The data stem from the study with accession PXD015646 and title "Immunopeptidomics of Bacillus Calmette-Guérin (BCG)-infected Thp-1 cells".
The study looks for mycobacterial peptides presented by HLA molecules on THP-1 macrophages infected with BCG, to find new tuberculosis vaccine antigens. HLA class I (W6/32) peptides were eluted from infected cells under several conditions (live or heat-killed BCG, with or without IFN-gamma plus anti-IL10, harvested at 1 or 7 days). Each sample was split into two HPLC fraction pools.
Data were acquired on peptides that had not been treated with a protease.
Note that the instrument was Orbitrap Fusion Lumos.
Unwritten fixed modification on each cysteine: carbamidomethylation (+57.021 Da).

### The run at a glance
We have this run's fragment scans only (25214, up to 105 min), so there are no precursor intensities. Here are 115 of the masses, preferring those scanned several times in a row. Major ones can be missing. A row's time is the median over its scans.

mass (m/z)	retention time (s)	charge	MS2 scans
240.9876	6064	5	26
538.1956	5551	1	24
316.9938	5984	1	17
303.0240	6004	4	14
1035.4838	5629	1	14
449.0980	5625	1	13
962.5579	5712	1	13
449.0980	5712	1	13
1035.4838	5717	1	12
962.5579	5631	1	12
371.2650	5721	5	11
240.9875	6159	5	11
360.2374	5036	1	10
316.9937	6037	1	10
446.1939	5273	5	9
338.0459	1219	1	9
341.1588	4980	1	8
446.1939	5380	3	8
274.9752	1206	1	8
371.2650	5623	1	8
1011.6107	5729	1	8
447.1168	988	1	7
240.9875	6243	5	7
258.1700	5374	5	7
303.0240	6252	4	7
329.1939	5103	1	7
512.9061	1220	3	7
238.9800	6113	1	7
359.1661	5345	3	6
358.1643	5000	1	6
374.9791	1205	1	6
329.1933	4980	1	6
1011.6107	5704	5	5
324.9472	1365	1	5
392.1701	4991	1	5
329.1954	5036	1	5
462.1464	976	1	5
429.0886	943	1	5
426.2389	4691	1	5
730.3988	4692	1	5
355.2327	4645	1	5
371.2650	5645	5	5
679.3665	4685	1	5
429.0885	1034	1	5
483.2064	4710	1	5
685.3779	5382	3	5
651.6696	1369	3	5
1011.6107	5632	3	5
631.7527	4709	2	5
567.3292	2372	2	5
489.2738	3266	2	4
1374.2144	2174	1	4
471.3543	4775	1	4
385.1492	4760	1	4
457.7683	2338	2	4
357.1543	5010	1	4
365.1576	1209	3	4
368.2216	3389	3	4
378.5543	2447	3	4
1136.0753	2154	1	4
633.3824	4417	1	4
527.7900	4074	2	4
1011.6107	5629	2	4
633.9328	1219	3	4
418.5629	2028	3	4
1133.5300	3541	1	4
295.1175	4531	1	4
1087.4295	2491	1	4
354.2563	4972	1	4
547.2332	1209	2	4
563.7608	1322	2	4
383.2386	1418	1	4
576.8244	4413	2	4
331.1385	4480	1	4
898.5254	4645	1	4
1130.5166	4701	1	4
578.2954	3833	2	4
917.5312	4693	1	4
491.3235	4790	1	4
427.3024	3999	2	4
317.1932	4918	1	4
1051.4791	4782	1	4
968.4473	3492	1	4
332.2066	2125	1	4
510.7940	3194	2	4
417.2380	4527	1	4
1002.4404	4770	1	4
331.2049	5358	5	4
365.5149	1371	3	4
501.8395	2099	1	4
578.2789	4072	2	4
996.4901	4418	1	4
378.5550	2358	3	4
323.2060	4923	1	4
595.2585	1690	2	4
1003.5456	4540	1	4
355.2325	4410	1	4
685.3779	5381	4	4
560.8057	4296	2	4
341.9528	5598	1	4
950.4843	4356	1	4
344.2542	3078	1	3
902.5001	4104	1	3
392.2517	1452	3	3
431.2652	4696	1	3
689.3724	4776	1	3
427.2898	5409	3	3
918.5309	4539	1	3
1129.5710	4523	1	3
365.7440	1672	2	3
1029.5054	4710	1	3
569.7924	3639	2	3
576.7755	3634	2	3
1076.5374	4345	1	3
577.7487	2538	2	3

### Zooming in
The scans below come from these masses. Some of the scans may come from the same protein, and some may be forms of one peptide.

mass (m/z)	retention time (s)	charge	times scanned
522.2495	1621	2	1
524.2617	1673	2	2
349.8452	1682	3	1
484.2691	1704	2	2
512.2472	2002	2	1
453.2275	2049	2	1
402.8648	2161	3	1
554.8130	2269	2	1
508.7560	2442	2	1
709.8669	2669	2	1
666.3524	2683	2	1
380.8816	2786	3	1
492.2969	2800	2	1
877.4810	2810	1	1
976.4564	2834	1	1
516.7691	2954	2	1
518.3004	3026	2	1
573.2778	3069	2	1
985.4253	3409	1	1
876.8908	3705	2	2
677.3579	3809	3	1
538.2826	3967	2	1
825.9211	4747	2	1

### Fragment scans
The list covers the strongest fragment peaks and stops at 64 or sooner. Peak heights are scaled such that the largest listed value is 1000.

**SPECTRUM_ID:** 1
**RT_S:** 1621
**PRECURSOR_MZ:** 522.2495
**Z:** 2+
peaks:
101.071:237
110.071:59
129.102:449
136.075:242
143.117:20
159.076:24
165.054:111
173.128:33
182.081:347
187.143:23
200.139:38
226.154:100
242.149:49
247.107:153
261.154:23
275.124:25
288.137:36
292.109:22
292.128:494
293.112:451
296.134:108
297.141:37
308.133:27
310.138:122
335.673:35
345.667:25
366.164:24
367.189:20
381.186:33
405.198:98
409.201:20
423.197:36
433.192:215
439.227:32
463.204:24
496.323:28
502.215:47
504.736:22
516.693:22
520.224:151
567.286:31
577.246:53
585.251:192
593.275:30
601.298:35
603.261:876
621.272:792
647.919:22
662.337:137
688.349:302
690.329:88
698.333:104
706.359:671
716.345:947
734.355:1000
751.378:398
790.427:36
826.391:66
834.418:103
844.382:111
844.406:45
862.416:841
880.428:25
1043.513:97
Peak identities: 101.071 is Q immonium, 110.071 is H immonium, 136.075 is Y immonium, 159.076 is b2, 182.081 is y1, 242.149 is int. IQ, 275.124 is int. HH, 292.128 is y2-H2O, 293.112 is y2-NH3, 296.134 is b3, 310.138 is y2, 405.198 is a4, 423.197 is b8-NH3++, 433.192 is b4, 439.227 is int. HSTI, 463.204 is int. HHST, 502.215 is b5-H2O, 520.224 is b5, 593.275 is a6, 603.261 is b6-H2O, 621.272 is b6, 706.359 is a7, 716.345 is b7-H2O, 734.355 is b7, 834.418 is a8, 844.406 is b8-H2O, 862.416 is b8
Proposed sequence: TGHHSTIQY
Estimated confidence: confident, 99%

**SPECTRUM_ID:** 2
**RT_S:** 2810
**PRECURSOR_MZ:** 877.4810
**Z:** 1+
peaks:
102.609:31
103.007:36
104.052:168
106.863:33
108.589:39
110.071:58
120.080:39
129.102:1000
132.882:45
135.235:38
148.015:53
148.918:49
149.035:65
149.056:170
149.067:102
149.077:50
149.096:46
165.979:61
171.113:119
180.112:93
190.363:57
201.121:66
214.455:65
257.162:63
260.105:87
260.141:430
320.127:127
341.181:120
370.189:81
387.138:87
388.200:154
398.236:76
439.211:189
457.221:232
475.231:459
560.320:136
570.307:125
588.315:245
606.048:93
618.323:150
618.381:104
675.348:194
Peak identities: 104.052 is M immonium, 260.105 is b3, 370.189 is b4-H2O, 388.200 is b4, 457.221 is b5-H2O, 475.231 is b5, 560.320 is a6, 570.307 is b6-H2O, 588.315 is b6, 618.381 is y6, 675.348 is b7
Proposed sequence: GAMKSLSAL
Estimated confidence: confident, 99%

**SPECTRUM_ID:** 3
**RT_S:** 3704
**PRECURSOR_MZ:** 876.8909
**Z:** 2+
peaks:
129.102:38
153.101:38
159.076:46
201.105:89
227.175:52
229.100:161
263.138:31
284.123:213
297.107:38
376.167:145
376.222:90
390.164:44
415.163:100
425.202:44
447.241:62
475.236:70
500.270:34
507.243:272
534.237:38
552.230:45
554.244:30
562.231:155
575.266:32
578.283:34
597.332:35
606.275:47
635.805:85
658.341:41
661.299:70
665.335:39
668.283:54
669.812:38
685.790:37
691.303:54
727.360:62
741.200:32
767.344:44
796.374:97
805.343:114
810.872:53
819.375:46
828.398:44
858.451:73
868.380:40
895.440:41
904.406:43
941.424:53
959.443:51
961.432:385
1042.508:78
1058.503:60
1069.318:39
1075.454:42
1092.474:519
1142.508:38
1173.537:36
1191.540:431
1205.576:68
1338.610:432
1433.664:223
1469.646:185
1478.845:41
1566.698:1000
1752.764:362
Peak identities: 159.076 is a2, 201.105 is int. PM-CO, 229.100 is int. PM, 284.123 is b3, 297.107 is y2, 376.167 is int. PMF, 415.163 is b4, 425.202 is y3, 475.236 is int. PMFV, 534.237 is a5, 554.244 is y4, 562.231 is b5, 606.275 is int. PMFVM, 661.299 is b6, 669.812 is y11++, 691.303 is y5, 805.343 is y6, 819.375 is y14++, 868.380 is prec-NH3++, 904.406 is y7, 961.432 is y8, 1075.454 is y9-NH3, 1092.474 is y9, 1173.537 is y10-H2O, 1191.540 is y10, 1338.610 is y11, 1469.646 is y12, 1566.698 is y13, 1752.764 is prec
Proposed sequence: DAPMFVMGVNHEKYD
Estimated confidence: confident, 99%

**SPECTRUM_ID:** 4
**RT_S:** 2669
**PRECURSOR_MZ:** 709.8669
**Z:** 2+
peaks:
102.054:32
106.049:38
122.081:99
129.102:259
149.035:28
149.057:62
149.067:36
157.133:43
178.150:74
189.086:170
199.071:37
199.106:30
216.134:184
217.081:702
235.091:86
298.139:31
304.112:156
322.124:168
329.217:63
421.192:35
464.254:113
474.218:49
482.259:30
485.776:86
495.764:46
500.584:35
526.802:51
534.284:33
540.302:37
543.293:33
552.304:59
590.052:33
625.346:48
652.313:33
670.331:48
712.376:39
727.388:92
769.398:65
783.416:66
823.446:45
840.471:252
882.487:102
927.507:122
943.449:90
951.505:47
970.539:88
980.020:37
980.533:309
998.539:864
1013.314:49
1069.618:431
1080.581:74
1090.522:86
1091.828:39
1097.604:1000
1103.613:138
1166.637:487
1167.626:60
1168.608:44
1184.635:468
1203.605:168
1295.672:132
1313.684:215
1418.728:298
Peak identities: 102.054 is E immonium, 106.049 is y1, 199.106 is b2-NH3, 216.134 is b2, 217.081 is y2-H2O, 235.091 is y2, 304.112 is y3-H2O, 322.124 is y3, 329.217 is b3, 421.192 is y4, 464.254 is b8++, 474.218 is y5-H2O, 540.302 is b10-H2O++, 727.388 is b6, 823.446 is b7-NH3, 840.471 is b7, 927.507 is b8, 943.449 is y9, 970.539 is a9, 980.533 is b9-H2O, 998.539 is b9, 1069.618 is a10, 1080.581 is b10-NH3, 1090.522 is y10, 1097.604 is b10, 1166.637 is b11-H2O, 1167.626 is b11-NH3, 1184.635 is b11, 1203.605 is y11, 1295.672 is b12-H2O, 1313.684 is b12, 1418.728 is prec
Proposed sequence: SKLFNHLSAVSES
Estimated confidence: confident, 99%

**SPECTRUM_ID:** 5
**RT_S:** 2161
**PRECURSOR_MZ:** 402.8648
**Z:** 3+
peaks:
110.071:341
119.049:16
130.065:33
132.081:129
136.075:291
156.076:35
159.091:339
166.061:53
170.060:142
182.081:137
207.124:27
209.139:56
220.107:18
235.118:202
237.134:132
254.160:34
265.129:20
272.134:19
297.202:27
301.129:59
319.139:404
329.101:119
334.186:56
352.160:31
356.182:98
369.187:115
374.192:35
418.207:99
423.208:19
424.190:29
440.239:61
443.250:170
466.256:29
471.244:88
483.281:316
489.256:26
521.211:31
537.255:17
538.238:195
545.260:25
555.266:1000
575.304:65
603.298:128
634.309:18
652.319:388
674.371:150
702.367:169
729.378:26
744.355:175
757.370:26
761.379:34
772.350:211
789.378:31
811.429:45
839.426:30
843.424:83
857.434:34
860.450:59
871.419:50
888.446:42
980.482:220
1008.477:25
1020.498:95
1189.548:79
Peak identities: 110.071 is H immonium, 136.075 is Y immonium, 159.091 is W immonium, 182.081 is y1, 207.124 is int. PH-CO, 209.139 is int. HV-CO, 235.118 is int. PH, 237.134 is int. HV, 254.160 is int. PR, 272.134 is int. RD, 301.129 is y2-H2O, 319.139 is y2, 334.186 is int. PHV, 369.187 is int. PRD, 374.192 is int. HVH, 418.207 is y3, 423.208 is b3-NH3, 440.239 is b3, 471.244 is int. PHVH, 537.255 is b4-H2O, 538.238 is b4-NH3, 555.266 is b4, 603.298 is int. PRDPH, 634.309 is b5-H2O, 652.319 is b5, 702.367 is int. PRDPHV, 761.379 is a6, 772.350 is b6-NH3, 789.378 is b6, 860.450 is a7, 871.419 is b7-NH3, 888.446 is b7, 1008.477 is b8-NH3, 1020.498 is y8
Proposed sequence: WPRDPHVHY
Estimated confidence: confident, 99%

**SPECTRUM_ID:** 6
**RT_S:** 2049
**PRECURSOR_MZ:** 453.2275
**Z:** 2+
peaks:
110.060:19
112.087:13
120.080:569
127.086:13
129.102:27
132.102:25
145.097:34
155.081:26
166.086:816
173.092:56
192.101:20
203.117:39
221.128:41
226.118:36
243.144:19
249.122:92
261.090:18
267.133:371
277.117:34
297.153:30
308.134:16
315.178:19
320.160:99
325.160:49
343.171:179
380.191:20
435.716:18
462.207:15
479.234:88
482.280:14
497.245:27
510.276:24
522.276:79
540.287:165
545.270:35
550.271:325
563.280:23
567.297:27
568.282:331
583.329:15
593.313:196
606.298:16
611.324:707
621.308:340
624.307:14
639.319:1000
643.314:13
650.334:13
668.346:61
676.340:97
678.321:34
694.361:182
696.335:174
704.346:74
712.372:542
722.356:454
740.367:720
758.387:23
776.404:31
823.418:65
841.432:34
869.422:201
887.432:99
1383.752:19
Peak identities: 112.087 is R-NH3 immonium, 120.080 is F immonium, 127.086 is int. PG-CO, 145.097 is int. AT-CO, 155.081 is int. PG, 166.086 is y1, 173.092 is int. AT, 226.118 is int. PGA, 249.122 is y2-H2O, 267.133 is y2, 297.153 is int. PGAA, 315.178 is a3, 320.160 is b7++, 325.160 is b3-H2O, 343.171 is b3, 380.191 is y8-NH3++, 479.234 is b5-H2O, 497.245 is b5, 540.287 is a6, 545.270 is y6-H2O, 550.271 is b6-H2O, 563.280 is y6, 568.282 is b6, 611.324 is a7, 621.308 is b7-H2O, 639.319 is b7, 712.372 is a8, 722.356 is b8-H2O, 740.367 is b8, 758.387 is y8-H2O, 776.404 is y8
Proposed sequence: EGRPGAATF
Estimated confidence: confident, 99%

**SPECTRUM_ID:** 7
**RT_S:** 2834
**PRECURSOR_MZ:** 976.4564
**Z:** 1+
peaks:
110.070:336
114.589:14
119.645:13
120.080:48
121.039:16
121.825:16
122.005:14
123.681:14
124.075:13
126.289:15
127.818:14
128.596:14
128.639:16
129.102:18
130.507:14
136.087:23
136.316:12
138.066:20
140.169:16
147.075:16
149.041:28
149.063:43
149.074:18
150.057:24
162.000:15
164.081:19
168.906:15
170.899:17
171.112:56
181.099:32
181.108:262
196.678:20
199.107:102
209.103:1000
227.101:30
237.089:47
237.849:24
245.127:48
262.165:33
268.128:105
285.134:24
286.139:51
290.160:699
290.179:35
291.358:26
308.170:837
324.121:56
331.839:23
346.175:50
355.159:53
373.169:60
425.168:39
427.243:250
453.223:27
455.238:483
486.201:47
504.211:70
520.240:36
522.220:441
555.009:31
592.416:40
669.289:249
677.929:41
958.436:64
Peak identities: 110.070 is H immonium, 120.080 is F immonium, 150.057 is y1, 171.112 is int. AV, 181.108 is a2, 199.107 is int. PT, 209.103 is b2, 237.089 is y2, 245.127 is int. FP, 268.128 is int. PTS-H2O, 286.139 is int. PTS, 308.170 is b3, 324.121 is y3, 346.175 is int. FPT, 373.169 is int. PTSS, 425.168 is y4, 427.243 is a4, 455.238 is b4, 504.211 is y5-H2O, 522.220 is y5, 669.289 is y6, 958.436 is prec-H2O
Proposed sequence: HAVFPTSSM
Estimated confidence: confident, 99%

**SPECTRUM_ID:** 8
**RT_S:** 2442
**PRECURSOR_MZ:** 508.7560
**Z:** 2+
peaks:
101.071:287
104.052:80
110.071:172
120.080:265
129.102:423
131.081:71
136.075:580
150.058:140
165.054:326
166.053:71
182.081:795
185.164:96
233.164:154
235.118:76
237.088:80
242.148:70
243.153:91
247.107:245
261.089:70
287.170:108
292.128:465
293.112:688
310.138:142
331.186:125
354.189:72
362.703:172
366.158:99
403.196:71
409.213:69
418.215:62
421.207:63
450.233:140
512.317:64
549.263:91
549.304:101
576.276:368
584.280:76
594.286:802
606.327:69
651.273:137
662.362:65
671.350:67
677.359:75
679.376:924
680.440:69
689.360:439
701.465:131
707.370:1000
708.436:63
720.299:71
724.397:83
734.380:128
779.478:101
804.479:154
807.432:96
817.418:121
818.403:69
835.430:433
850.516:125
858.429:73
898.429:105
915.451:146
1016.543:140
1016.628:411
Peak identities: 101.071 is Q immonium, 131.081 is a2, 136.075 is Y immonium, 182.081 is y1, 242.148 is int. IQ, 287.170 is b3, 292.128 is y2-H2O, 293.112 is y2-NH3, 310.138 is y2, 354.189 is b7++, 409.213 is b8-H2O++, 418.215 is b8++, 421.207 is y7-NH3++, 450.233 is b4, 549.263 is y5-H2O, 576.276 is b6-H2O, 594.286 is b6, 679.376 is a7, 689.360 is b7-H2O, 707.370 is b7, 807.432 is a8, 817.418 is b8-H2O, 818.403 is b8-NH3, 835.430 is b8, 858.429 is y7, 898.429 is y8-NH3, 915.451 is y8
Proposed sequence: TGKYGSIQY
Estimated confidence: confident, 99%

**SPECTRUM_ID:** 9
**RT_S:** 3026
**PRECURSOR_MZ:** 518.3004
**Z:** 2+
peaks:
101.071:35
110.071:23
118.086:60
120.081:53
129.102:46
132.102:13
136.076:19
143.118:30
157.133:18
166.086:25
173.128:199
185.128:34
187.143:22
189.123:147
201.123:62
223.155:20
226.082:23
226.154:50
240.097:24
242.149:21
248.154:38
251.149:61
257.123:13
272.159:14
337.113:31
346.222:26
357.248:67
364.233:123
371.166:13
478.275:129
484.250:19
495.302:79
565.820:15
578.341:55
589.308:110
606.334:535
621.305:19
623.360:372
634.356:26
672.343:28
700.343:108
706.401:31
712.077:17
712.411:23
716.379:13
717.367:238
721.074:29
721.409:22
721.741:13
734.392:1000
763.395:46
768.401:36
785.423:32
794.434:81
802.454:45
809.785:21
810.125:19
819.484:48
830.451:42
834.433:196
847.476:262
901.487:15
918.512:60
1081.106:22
Peak identities: 101.071 is Q immonium, 110.071 is H immonium, 118.086 is y1, 157.133 is int. IA-CO, 185.128 is int. IA, 189.123 is y2, 223.155 is a2, 242.149 is int. QI, 251.149 is b2, 257.123 is int. QQ, 346.222 is b3-H2O, 364.233 is b3, 371.166 is int. NQQ, 478.275 is b4, 484.250 is int. INQQ, 578.341 is a5, 589.308 is b5-NH3, 606.334 is b5, 706.401 is a6, 716.379 is b6-H2O, 717.367 is b6-NH3, 734.392 is b6, 819.484 is a7, 830.451 is b7-NH3, 847.476 is b7, 901.487 is b8-NH3, 918.512 is b8
Proposed sequence: HLINQQIAV
Estimated confidence: confident, 99%

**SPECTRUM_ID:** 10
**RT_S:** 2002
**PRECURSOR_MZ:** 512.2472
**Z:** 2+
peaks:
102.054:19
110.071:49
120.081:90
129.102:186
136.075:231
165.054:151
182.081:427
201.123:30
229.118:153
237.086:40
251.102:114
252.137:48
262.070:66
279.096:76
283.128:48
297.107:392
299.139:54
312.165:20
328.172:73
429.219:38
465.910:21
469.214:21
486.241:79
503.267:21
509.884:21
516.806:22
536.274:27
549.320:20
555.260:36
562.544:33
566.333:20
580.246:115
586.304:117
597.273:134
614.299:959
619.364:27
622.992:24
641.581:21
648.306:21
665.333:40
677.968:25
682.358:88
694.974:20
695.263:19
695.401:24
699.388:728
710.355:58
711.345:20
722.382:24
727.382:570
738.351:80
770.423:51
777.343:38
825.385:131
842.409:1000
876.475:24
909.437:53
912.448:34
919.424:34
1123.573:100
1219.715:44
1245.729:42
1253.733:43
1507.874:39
Peak identities: 136.075 is Y immonium, 182.081 is y1, 201.123 is int. ID-CO, 229.118 is int. ID, 279.096 is y2-H2O, 297.107 is y2, 299.139 is b6-NH3++, 328.172 is b3, 429.219 is b4, 469.214 is b5-NH3, 486.241 is b5, 586.304 is a6, 597.273 is b6-NH3, 614.299 is b6, 699.388 is a7, 710.355 is b7-NH3, 727.382 is b7, 825.385 is b8-NH3, 842.409 is b8, 909.437 is y8
Proposed sequence: NGRTGQIDY
Estimated confidence: confident, 99%

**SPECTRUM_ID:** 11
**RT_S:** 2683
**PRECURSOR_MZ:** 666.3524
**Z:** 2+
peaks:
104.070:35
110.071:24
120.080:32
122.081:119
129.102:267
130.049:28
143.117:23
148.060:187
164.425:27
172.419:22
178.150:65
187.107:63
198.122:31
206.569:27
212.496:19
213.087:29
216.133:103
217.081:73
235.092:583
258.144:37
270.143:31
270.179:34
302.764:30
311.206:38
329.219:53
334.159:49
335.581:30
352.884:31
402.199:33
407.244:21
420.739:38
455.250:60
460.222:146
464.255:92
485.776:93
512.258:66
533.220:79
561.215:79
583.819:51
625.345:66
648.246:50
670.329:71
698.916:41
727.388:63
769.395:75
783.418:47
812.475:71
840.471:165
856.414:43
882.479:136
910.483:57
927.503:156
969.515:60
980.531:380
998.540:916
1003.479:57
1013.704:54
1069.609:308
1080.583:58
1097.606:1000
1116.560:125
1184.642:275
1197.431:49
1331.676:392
Relative to scan 4, this peptide measures about 87.03 Da lighter. Recurring here: that scan's b3, b6, b7, b8, b8++, b9, b10 and b11. Shifted by that mass: scan 4's y2 to 148.060 (y1 here), y3 to 235.092 (y2 here), y4 to 334.159 (y3 here), y9 to 856.414 (y8 here), y10 to 1003.479 (y9 here).
Peak identities: 110.071 is H immonium, 120.080 is F immonium, 130.049 is y1-H2O, 148.060 is y1, 187.107 is int. VS, 198.122 is b2-H2O, 216.133 is b2, 217.081 is y2-H2O, 235.092 is y2, 258.144 is int. SAV, 311.206 is b3-H2O, 329.219 is b3, 334.159 is y3, 420.739 is b7++, 455.250 is b8-H2O++, 464.255 is b8++, 512.258 is int. LFNH, 583.819 is b11-H2O++, 727.388 is b6, 812.475 is a7, 840.471 is b7, 856.414 is y8, 910.483 is b8-NH3, 927.503 is b8, 980.531 is b9-H2O, 998.540 is b9, 1003.479 is y9, 1069.609 is a10, 1080.583 is b10-NH3, 1097.606 is b10, 1116.560 is y10, 1184.642 is b11
Proposed sequence: SKLFNHLSAVSE
Estimated confidence: confident, 99%

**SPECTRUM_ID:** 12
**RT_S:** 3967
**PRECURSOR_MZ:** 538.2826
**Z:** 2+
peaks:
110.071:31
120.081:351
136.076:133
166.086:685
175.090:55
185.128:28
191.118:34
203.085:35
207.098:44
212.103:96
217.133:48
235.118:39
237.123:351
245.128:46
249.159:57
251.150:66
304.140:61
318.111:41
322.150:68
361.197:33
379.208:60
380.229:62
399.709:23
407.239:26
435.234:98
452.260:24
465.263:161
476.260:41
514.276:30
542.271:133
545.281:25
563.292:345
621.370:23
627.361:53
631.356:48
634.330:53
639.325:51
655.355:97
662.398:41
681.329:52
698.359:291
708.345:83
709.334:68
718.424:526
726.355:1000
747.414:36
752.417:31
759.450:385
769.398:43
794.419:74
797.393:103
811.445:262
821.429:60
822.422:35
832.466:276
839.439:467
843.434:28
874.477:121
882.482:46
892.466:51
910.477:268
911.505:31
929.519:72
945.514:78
Peak identities: 110.071 is H immonium, 120.081 is F immonium, 136.076 is Y immonium, 166.086 is y1, 185.128 is int. IA, 235.118 is int. PH, 237.123 is y2, 251.150 is int. HL, 304.140 is b3-H2O, 322.150 is b3, 379.208 is int. HLQ, 407.239 is a4, 435.234 is b4, 476.260 is int. PHLQ, 542.271 is int. HLQY, 545.281 is b5-H2O, 563.292 is b5, 639.325 is int. PHLQY, 698.359 is a6, 708.345 is b6-H2O, 709.334 is b6-NH3, 726.355 is b6, 811.445 is a7, 821.429 is b7-H2O, 839.439 is b7, 882.482 is a8, 892.466 is b8-H2O, 910.477 is b8
Proposed sequence: SPHLQYIAF
Estimated confidence: confident, 99%
Further peaks fit a co-eluting peptide: MADPNIRFL (2+, m/z 538.78): 203.085 is b2, 318.111 is b3, 662.398 is y5, 759.450 is y6, 874.477 is y7, 945.514 is y8

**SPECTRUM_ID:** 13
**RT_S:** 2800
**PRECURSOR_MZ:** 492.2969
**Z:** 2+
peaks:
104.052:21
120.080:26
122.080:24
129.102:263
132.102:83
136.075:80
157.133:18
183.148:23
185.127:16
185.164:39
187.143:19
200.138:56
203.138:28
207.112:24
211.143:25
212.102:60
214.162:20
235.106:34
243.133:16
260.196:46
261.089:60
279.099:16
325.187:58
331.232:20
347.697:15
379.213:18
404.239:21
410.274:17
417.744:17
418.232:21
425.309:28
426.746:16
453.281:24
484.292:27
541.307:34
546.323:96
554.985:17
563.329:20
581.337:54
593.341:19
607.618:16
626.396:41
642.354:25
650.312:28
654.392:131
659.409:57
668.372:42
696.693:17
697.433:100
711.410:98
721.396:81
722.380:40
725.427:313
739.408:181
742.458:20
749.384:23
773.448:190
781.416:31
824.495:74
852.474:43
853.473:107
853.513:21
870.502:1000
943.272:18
Peak identities: 132.102 is y1, 183.148 is a2, 185.127 is y2-H2O, 203.138 is y2, 211.143 is b2, 212.102 is int. PN, 325.187 is b3, 417.744 is b8-H2O++, 418.232 is y4, 426.746 is b8++, 453.281 is int. PNIK, 546.323 is y5, 581.337 is int. PNIKQ, 659.409 is y6, 668.372 is int. PNIKQS, 773.448 is y7, 853.473 is y8-NH3, 870.502 is y8
Proposed sequence: IPNIKQSAL
Estimated confidence: confident, 99%

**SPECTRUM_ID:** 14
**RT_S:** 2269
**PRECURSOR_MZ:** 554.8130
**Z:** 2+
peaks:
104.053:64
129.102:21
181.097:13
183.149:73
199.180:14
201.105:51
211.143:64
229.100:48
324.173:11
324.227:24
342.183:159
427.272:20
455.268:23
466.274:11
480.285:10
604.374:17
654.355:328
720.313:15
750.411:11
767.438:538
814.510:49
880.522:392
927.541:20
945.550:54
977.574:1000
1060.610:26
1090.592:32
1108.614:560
Peak identities: 104.053 is M immonium, 183.149 is int. PI-CO, 201.105 is a2, 211.143 is int. PI, 229.100 is b2, 324.173 is b3-H2O, 324.227 is int. PII, 342.183 is b3, 427.272 is a4, 455.268 is b4, 466.274 is y3, 480.285 is y8-H2O++, 654.355 is y5, 750.411 is y6-NH3, 767.438 is y6, 880.522 is y7, 927.541 is b8, 977.574 is y8, 1108.614 is prec
Proposed sequence: MPIITSKRY
Estimated confidence: confident, 99%

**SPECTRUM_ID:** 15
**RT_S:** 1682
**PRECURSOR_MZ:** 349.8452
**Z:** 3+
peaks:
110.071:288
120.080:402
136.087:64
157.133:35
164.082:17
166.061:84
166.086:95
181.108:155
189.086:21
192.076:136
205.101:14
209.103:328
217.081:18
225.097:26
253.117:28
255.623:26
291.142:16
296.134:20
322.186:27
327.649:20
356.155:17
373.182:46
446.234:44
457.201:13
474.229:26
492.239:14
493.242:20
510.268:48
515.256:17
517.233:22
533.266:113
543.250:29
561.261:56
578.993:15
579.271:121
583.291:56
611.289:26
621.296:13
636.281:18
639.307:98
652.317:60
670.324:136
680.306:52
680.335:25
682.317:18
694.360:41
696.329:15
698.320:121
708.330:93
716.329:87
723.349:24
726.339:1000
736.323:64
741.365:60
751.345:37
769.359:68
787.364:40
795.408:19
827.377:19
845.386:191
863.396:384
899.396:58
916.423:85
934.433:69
Peak identities: 110.071 is H immonium, 120.080 is F immonium, 157.133 is a2, 166.086 is y1, 181.108 is int. AH-CO, 189.086 is int. TS, 209.103 is int. AH, 217.081 is int. SE, 225.097 is int. HS, 253.117 is y2, 296.134 is int. AHS, 322.186 is b3, 373.182 is int. SER, 474.229 is int. SERT, 493.242 is y4-NH3, 510.268 is y4, 621.296 is y5-H2O, 639.307 is y5, 694.360 is b6, 708.330 is y6-H2O, 726.339 is y6, 795.408 is b7, 845.386 is y7-H2O, 863.396 is y7, 916.423 is y8-H2O, 934.433 is y8
Proposed sequence: LAHSERTSF
Estimated confidence: confident, 99%

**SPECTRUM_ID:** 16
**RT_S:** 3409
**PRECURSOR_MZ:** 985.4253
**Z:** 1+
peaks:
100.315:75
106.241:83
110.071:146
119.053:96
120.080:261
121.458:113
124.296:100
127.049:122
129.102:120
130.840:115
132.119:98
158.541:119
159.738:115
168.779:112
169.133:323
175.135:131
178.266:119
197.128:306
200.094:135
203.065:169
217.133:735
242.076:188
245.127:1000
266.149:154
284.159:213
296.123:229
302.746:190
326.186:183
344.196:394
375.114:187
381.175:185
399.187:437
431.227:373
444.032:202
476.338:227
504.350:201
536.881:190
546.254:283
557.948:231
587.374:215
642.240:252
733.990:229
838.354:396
Peak identities: 120.080 is F immonium, 169.133 is int. PV-CO, 197.128 is int. PV, 203.065 is int. SD, 217.133 is a2, 245.127 is b2, 266.149 is int. PVS-H2O, 284.159 is int. PVS, 296.123 is y2, 344.196 is b3, 399.187 is int. PVSD, 431.227 is b4, 546.254 is b5, 642.240 is y6, 838.354 is y8
Proposed sequence: FPVSDGSNY
Estimated confidence: confident, 99%

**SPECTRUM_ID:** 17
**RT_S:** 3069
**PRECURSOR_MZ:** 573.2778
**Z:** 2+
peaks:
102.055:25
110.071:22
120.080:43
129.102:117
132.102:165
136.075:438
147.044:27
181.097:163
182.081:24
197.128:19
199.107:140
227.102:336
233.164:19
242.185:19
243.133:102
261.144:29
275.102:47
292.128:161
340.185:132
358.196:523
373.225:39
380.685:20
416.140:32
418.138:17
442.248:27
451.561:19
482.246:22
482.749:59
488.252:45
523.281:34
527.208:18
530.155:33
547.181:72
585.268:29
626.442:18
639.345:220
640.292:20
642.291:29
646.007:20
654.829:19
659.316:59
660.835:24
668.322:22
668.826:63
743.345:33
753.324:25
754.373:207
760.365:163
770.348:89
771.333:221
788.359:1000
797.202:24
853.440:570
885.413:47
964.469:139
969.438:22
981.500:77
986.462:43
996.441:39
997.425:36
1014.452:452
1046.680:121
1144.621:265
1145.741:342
Peak identities: 102.055 is E immonium, 132.102 is y1, 199.107 is int. EP-CO, 227.102 is int. EP, 242.185 is b2, 243.133 is y2-H2O, 261.144 is y2, 340.185 is y3-H2O, 358.196 is y3, 373.225 is b3, 416.140 is int. DNGE, 418.138 is int. MDNG, 488.252 is b4, 585.268 is b5-NH3, 640.292 is y6-H2O, 642.291 is b6-NH3, 659.316 is b6, 760.365 is a7, 770.348 is b7-H2O, 771.333 is b7-NH3, 788.359 is b7, 885.413 is b8, 986.462 is a9, 996.441 is b9-H2O, 997.425 is b9-NH3, 1014.452 is b9
Proposed sequence: KLMDNGEPEL
Estimated confidence: confident, 99%

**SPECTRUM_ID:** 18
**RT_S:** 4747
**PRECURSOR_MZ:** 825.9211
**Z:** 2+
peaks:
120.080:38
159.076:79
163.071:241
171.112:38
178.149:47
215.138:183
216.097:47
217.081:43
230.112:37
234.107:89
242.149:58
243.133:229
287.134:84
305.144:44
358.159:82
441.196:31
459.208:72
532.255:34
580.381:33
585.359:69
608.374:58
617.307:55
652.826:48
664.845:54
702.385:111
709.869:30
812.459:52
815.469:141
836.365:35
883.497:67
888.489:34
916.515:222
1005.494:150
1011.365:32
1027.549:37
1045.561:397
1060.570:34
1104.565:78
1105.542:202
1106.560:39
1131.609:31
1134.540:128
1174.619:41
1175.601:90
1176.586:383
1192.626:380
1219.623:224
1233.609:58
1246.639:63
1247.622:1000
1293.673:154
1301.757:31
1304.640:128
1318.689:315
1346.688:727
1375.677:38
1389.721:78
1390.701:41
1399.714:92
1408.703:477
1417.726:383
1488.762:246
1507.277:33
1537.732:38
Peak identities: 120.080 is F immonium, 159.076 is int. AS, 163.071 is y2, 171.112 is int. AV, 215.138 is a2, 216.097 is y3-H2O, 217.081 is int. DT, 230.112 is int. AAS, 234.107 is y3, 242.149 is int. AAV, 243.133 is b2, 287.134 is y4-H2O, 305.144 is y4, 358.159 is b3, 441.196 is b4-H2O, 459.208 is b4, 664.845 is b12-H2O++, 702.385 is y8, 815.469 is y9, 836.365 is b7, 916.515 is y10, 1027.549 is y11-H2O, 1045.561 is y11, 1105.542 is b9, 1174.619 is y12-H2O, 1175.601 is y12-NH3, 1176.586 is b10, 1192.626 is y12, 1219.623 is a11, 1247.622 is b11, 1293.673 is y13, 1318.689 is a12, 1346.688 is b12, 1390.701 is y14-H2O, 1399.714 is b13-H2O, 1408.703 is y14, 1417.726 is b13, 1488.762 is b14, 1537.732 is y15
Proposed sequence: IEDTFETLRAAVAASG
Estimated confidence: confident, 99%

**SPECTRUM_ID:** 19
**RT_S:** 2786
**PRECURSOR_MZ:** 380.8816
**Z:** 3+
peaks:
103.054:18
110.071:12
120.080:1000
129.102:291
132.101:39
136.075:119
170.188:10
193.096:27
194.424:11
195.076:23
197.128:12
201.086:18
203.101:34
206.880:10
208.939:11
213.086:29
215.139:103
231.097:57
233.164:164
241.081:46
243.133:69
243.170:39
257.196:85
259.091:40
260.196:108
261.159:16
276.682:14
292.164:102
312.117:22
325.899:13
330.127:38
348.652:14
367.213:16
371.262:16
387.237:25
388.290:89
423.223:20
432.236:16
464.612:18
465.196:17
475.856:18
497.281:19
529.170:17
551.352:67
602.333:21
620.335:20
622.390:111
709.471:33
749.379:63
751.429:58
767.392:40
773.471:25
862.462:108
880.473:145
Peak identities: 120.080 is F immonium, 132.101 is y1, 136.075 is Y immonium, 201.086 is int. EA, 215.139 is int. IE-CO, 231.097 is int. EE-CO, 233.164 is a2, 241.081 is int. EE-H2O, 243.133 is int. IE, 243.170 is y2-NH3, 257.196 is int. KK, 259.091 is int. EE, 260.196 is y2, 261.159 is b2, 292.164 is int. YK, 312.117 is int. EEA-H2O, 330.127 is int. EEA, 367.213 is y6-H2O++, 371.262 is y3-NH3, 388.290 is y3, 497.281 is y8++, 551.352 is y4, 622.390 is y5, 751.429 is y6, 862.462 is y7-H2O, 880.473 is y7
Proposed sequence: FIEEAYKKL
Estimated confidence: confident, 99%

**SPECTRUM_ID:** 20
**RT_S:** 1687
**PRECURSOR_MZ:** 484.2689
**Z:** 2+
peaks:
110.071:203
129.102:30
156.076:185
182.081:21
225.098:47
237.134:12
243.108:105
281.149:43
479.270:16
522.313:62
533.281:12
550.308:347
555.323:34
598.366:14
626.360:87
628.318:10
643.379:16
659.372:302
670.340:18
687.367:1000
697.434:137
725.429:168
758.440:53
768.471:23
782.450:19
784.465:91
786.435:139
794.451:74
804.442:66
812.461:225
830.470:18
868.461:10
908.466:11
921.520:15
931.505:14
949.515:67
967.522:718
Peak identities: 110.071 is H immonium, 129.102 is a2, 156.076 is y1, 225.098 is y2-H2O, 243.108 is y2, 555.323 is b5, 598.366 is a6, 626.360 is b6, 697.434 is a7, 725.429 is b7, 784.465 is a8, 794.451 is b8-H2O, 812.461 is b8, 868.461 is y8
Proposed sequence: VGRLEAVSH
Estimated confidence: confident, 99%
Further peaks fit a co-eluting peptide: RPGPAAHVY (2+, m/z 484.26): 182.081 is y1, 281.149 is y2, 479.270 is b5, 550.308 is b6, 687.367 is b7, 786.435 is b8

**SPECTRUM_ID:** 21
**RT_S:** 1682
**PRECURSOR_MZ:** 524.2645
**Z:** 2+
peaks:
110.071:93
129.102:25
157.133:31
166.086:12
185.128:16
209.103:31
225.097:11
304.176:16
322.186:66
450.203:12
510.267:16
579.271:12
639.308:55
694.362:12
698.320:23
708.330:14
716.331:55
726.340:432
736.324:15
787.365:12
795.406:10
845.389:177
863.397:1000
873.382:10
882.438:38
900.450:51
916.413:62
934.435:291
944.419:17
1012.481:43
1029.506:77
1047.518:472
Same neutral mass as scan 15, at another charge and at about the same time. The peaks in common include that scan's b6, b7, y1, y4, y5, y6, y7 and y8.
Peak identities: 110.071 is H immonium, 157.133 is a2, 166.086 is y1, 185.128 is b2, 209.103 is int. AH, 225.097 is int. HS, 304.176 is b3-H2O, 322.186 is b3, 510.267 is y4, 639.308 is y5, 694.362 is b6, 708.330 is y6-H2O, 726.340 is y6, 795.406 is b7, 845.389 is y7-H2O, 863.397 is y7, 882.438 is b8, 934.435 is y8, 1047.518 is prec
Proposed sequence: LAHSERTSF
Estimated confidence: confident, 99%

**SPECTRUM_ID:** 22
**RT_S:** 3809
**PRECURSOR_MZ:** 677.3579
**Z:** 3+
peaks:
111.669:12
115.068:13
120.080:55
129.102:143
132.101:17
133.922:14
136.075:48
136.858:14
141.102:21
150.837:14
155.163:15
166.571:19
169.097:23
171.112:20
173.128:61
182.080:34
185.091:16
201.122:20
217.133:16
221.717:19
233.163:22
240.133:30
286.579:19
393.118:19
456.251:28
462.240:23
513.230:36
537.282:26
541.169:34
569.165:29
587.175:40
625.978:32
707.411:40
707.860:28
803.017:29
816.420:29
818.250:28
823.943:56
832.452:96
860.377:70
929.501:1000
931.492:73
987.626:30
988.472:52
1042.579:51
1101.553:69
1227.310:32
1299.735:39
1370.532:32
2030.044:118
Peak identities: 120.080 is F immonium, 132.101 is y1, 141.102 is a2, 169.097 is b2, 185.091 is int. PS, 456.251 is y8-H2O++, 513.230 is b5, 823.943 is y14++, 832.452 is y7, 860.377 is b8, 929.501 is y8, 931.492 is y16++, 988.472 is b9, 1042.579 is y9, 1101.553 is b10, 1299.735 is y11, 2030.044 is prec
Proposed sequence: APTNEAFEKIPSETLNRI
Estimated confidence: confident, 99%

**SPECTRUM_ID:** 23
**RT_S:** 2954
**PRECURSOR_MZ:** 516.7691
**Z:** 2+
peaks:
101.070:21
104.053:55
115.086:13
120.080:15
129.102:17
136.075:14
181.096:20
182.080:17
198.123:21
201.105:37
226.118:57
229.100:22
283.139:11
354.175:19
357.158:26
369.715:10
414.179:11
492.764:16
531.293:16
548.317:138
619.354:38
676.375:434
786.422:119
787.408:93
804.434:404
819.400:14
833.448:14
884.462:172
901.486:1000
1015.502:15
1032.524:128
Peak identities: 101.070 is Q immonium, 104.053 is M immonium, 136.075 is Y immonium, 182.080 is y1, 198.123 is int. PQ-CO, 201.105 is a2, 226.118 is int. PQ, 229.100 is b2, 283.139 is int. PQG, 354.175 is int. PQGA, 357.158 is b3, 414.179 is b4, 531.293 is y4-NH3, 548.317 is y4, 619.354 is y5, 676.375 is y6, 787.408 is y7-NH3, 804.434 is y7, 833.448 is b8-H2O, 884.462 is y8-NH3, 901.486 is y8, 1032.524 is prec
Proposed sequence: MPQGAPRLY
Estimated confidence: confident, 99%

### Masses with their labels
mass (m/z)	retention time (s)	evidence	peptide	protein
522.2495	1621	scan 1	TGHHSTIQY	APAF1
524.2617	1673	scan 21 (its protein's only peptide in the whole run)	LAHSERTSF	NQO1 (rests on one peptide)
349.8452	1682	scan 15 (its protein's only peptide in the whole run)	LAHSERTSF	NQO1 (rests on one peptide)
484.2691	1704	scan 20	VGRLEAVSH	CAP1
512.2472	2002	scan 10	NGRTGQIDY	APAF1
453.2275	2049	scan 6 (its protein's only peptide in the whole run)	EGRPGAATF	TFE3 (rests on one peptide)
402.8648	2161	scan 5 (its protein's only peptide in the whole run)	WPRDPHVHY	GLCCI1 (rests on one peptide)
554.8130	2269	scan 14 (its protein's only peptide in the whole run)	MPIITSKRY	TSEN2 (rests on one peptide)
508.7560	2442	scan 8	TGKYGSIQY	ARRDC4
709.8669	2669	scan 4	SKLFNHLSAVSES	CAP1
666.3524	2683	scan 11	SKLFNHLSAVSE	CAP1
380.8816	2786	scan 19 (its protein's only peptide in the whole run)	FIEEAYKKL	CENPQ (rests on one peptide)
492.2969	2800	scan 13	IPNIKQSAL	OGFRL1
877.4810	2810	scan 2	GAMKSLSAL	HERC1
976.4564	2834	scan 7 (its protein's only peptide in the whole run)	HAVFPTSSM	ADD2 (rests on one peptide)
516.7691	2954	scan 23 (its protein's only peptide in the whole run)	MPQGAPRLY	PREX1 (rests on one peptide)
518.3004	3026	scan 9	HLINQQIAV	SATB2
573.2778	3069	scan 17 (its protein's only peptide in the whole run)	KLMDNGEPEL	MORC2 (rests on one peptide)
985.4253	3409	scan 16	FPVSDGSNY	PIGT
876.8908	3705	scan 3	DAPMFVMGVNHEKYD	GAPDH
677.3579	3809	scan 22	APTNEAFEKIPSETLNRI	TGFBI
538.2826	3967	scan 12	SPHLQYIAF	APAF1
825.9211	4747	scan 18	IEDTFETLRAAVAASG	TGFBI

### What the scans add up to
- Scans 1, 10 and 12: 3 peptides of Apoptotic protease-activating factor 1 (APAF1, O14727, Homo sapiens). These scans cover residues 837-845, 950-958 and 970-978 of its 1248 residues.
- Scans 4, 11 and 20: 3 peptides of Adenylyl cyclase-associated protein 1 (CAP1, Q01518, Homo sapiens). These scans cover residues 15-23 and 125-137 of its 475 residues.
- Scans 18 and 22: 2 peptides of Transforming growth factor-beta-induced protein ig-h3 (TGFBI, Q15582, Homo sapiens). These scans cover residues 249-264 and 279-296 of its 683 residues.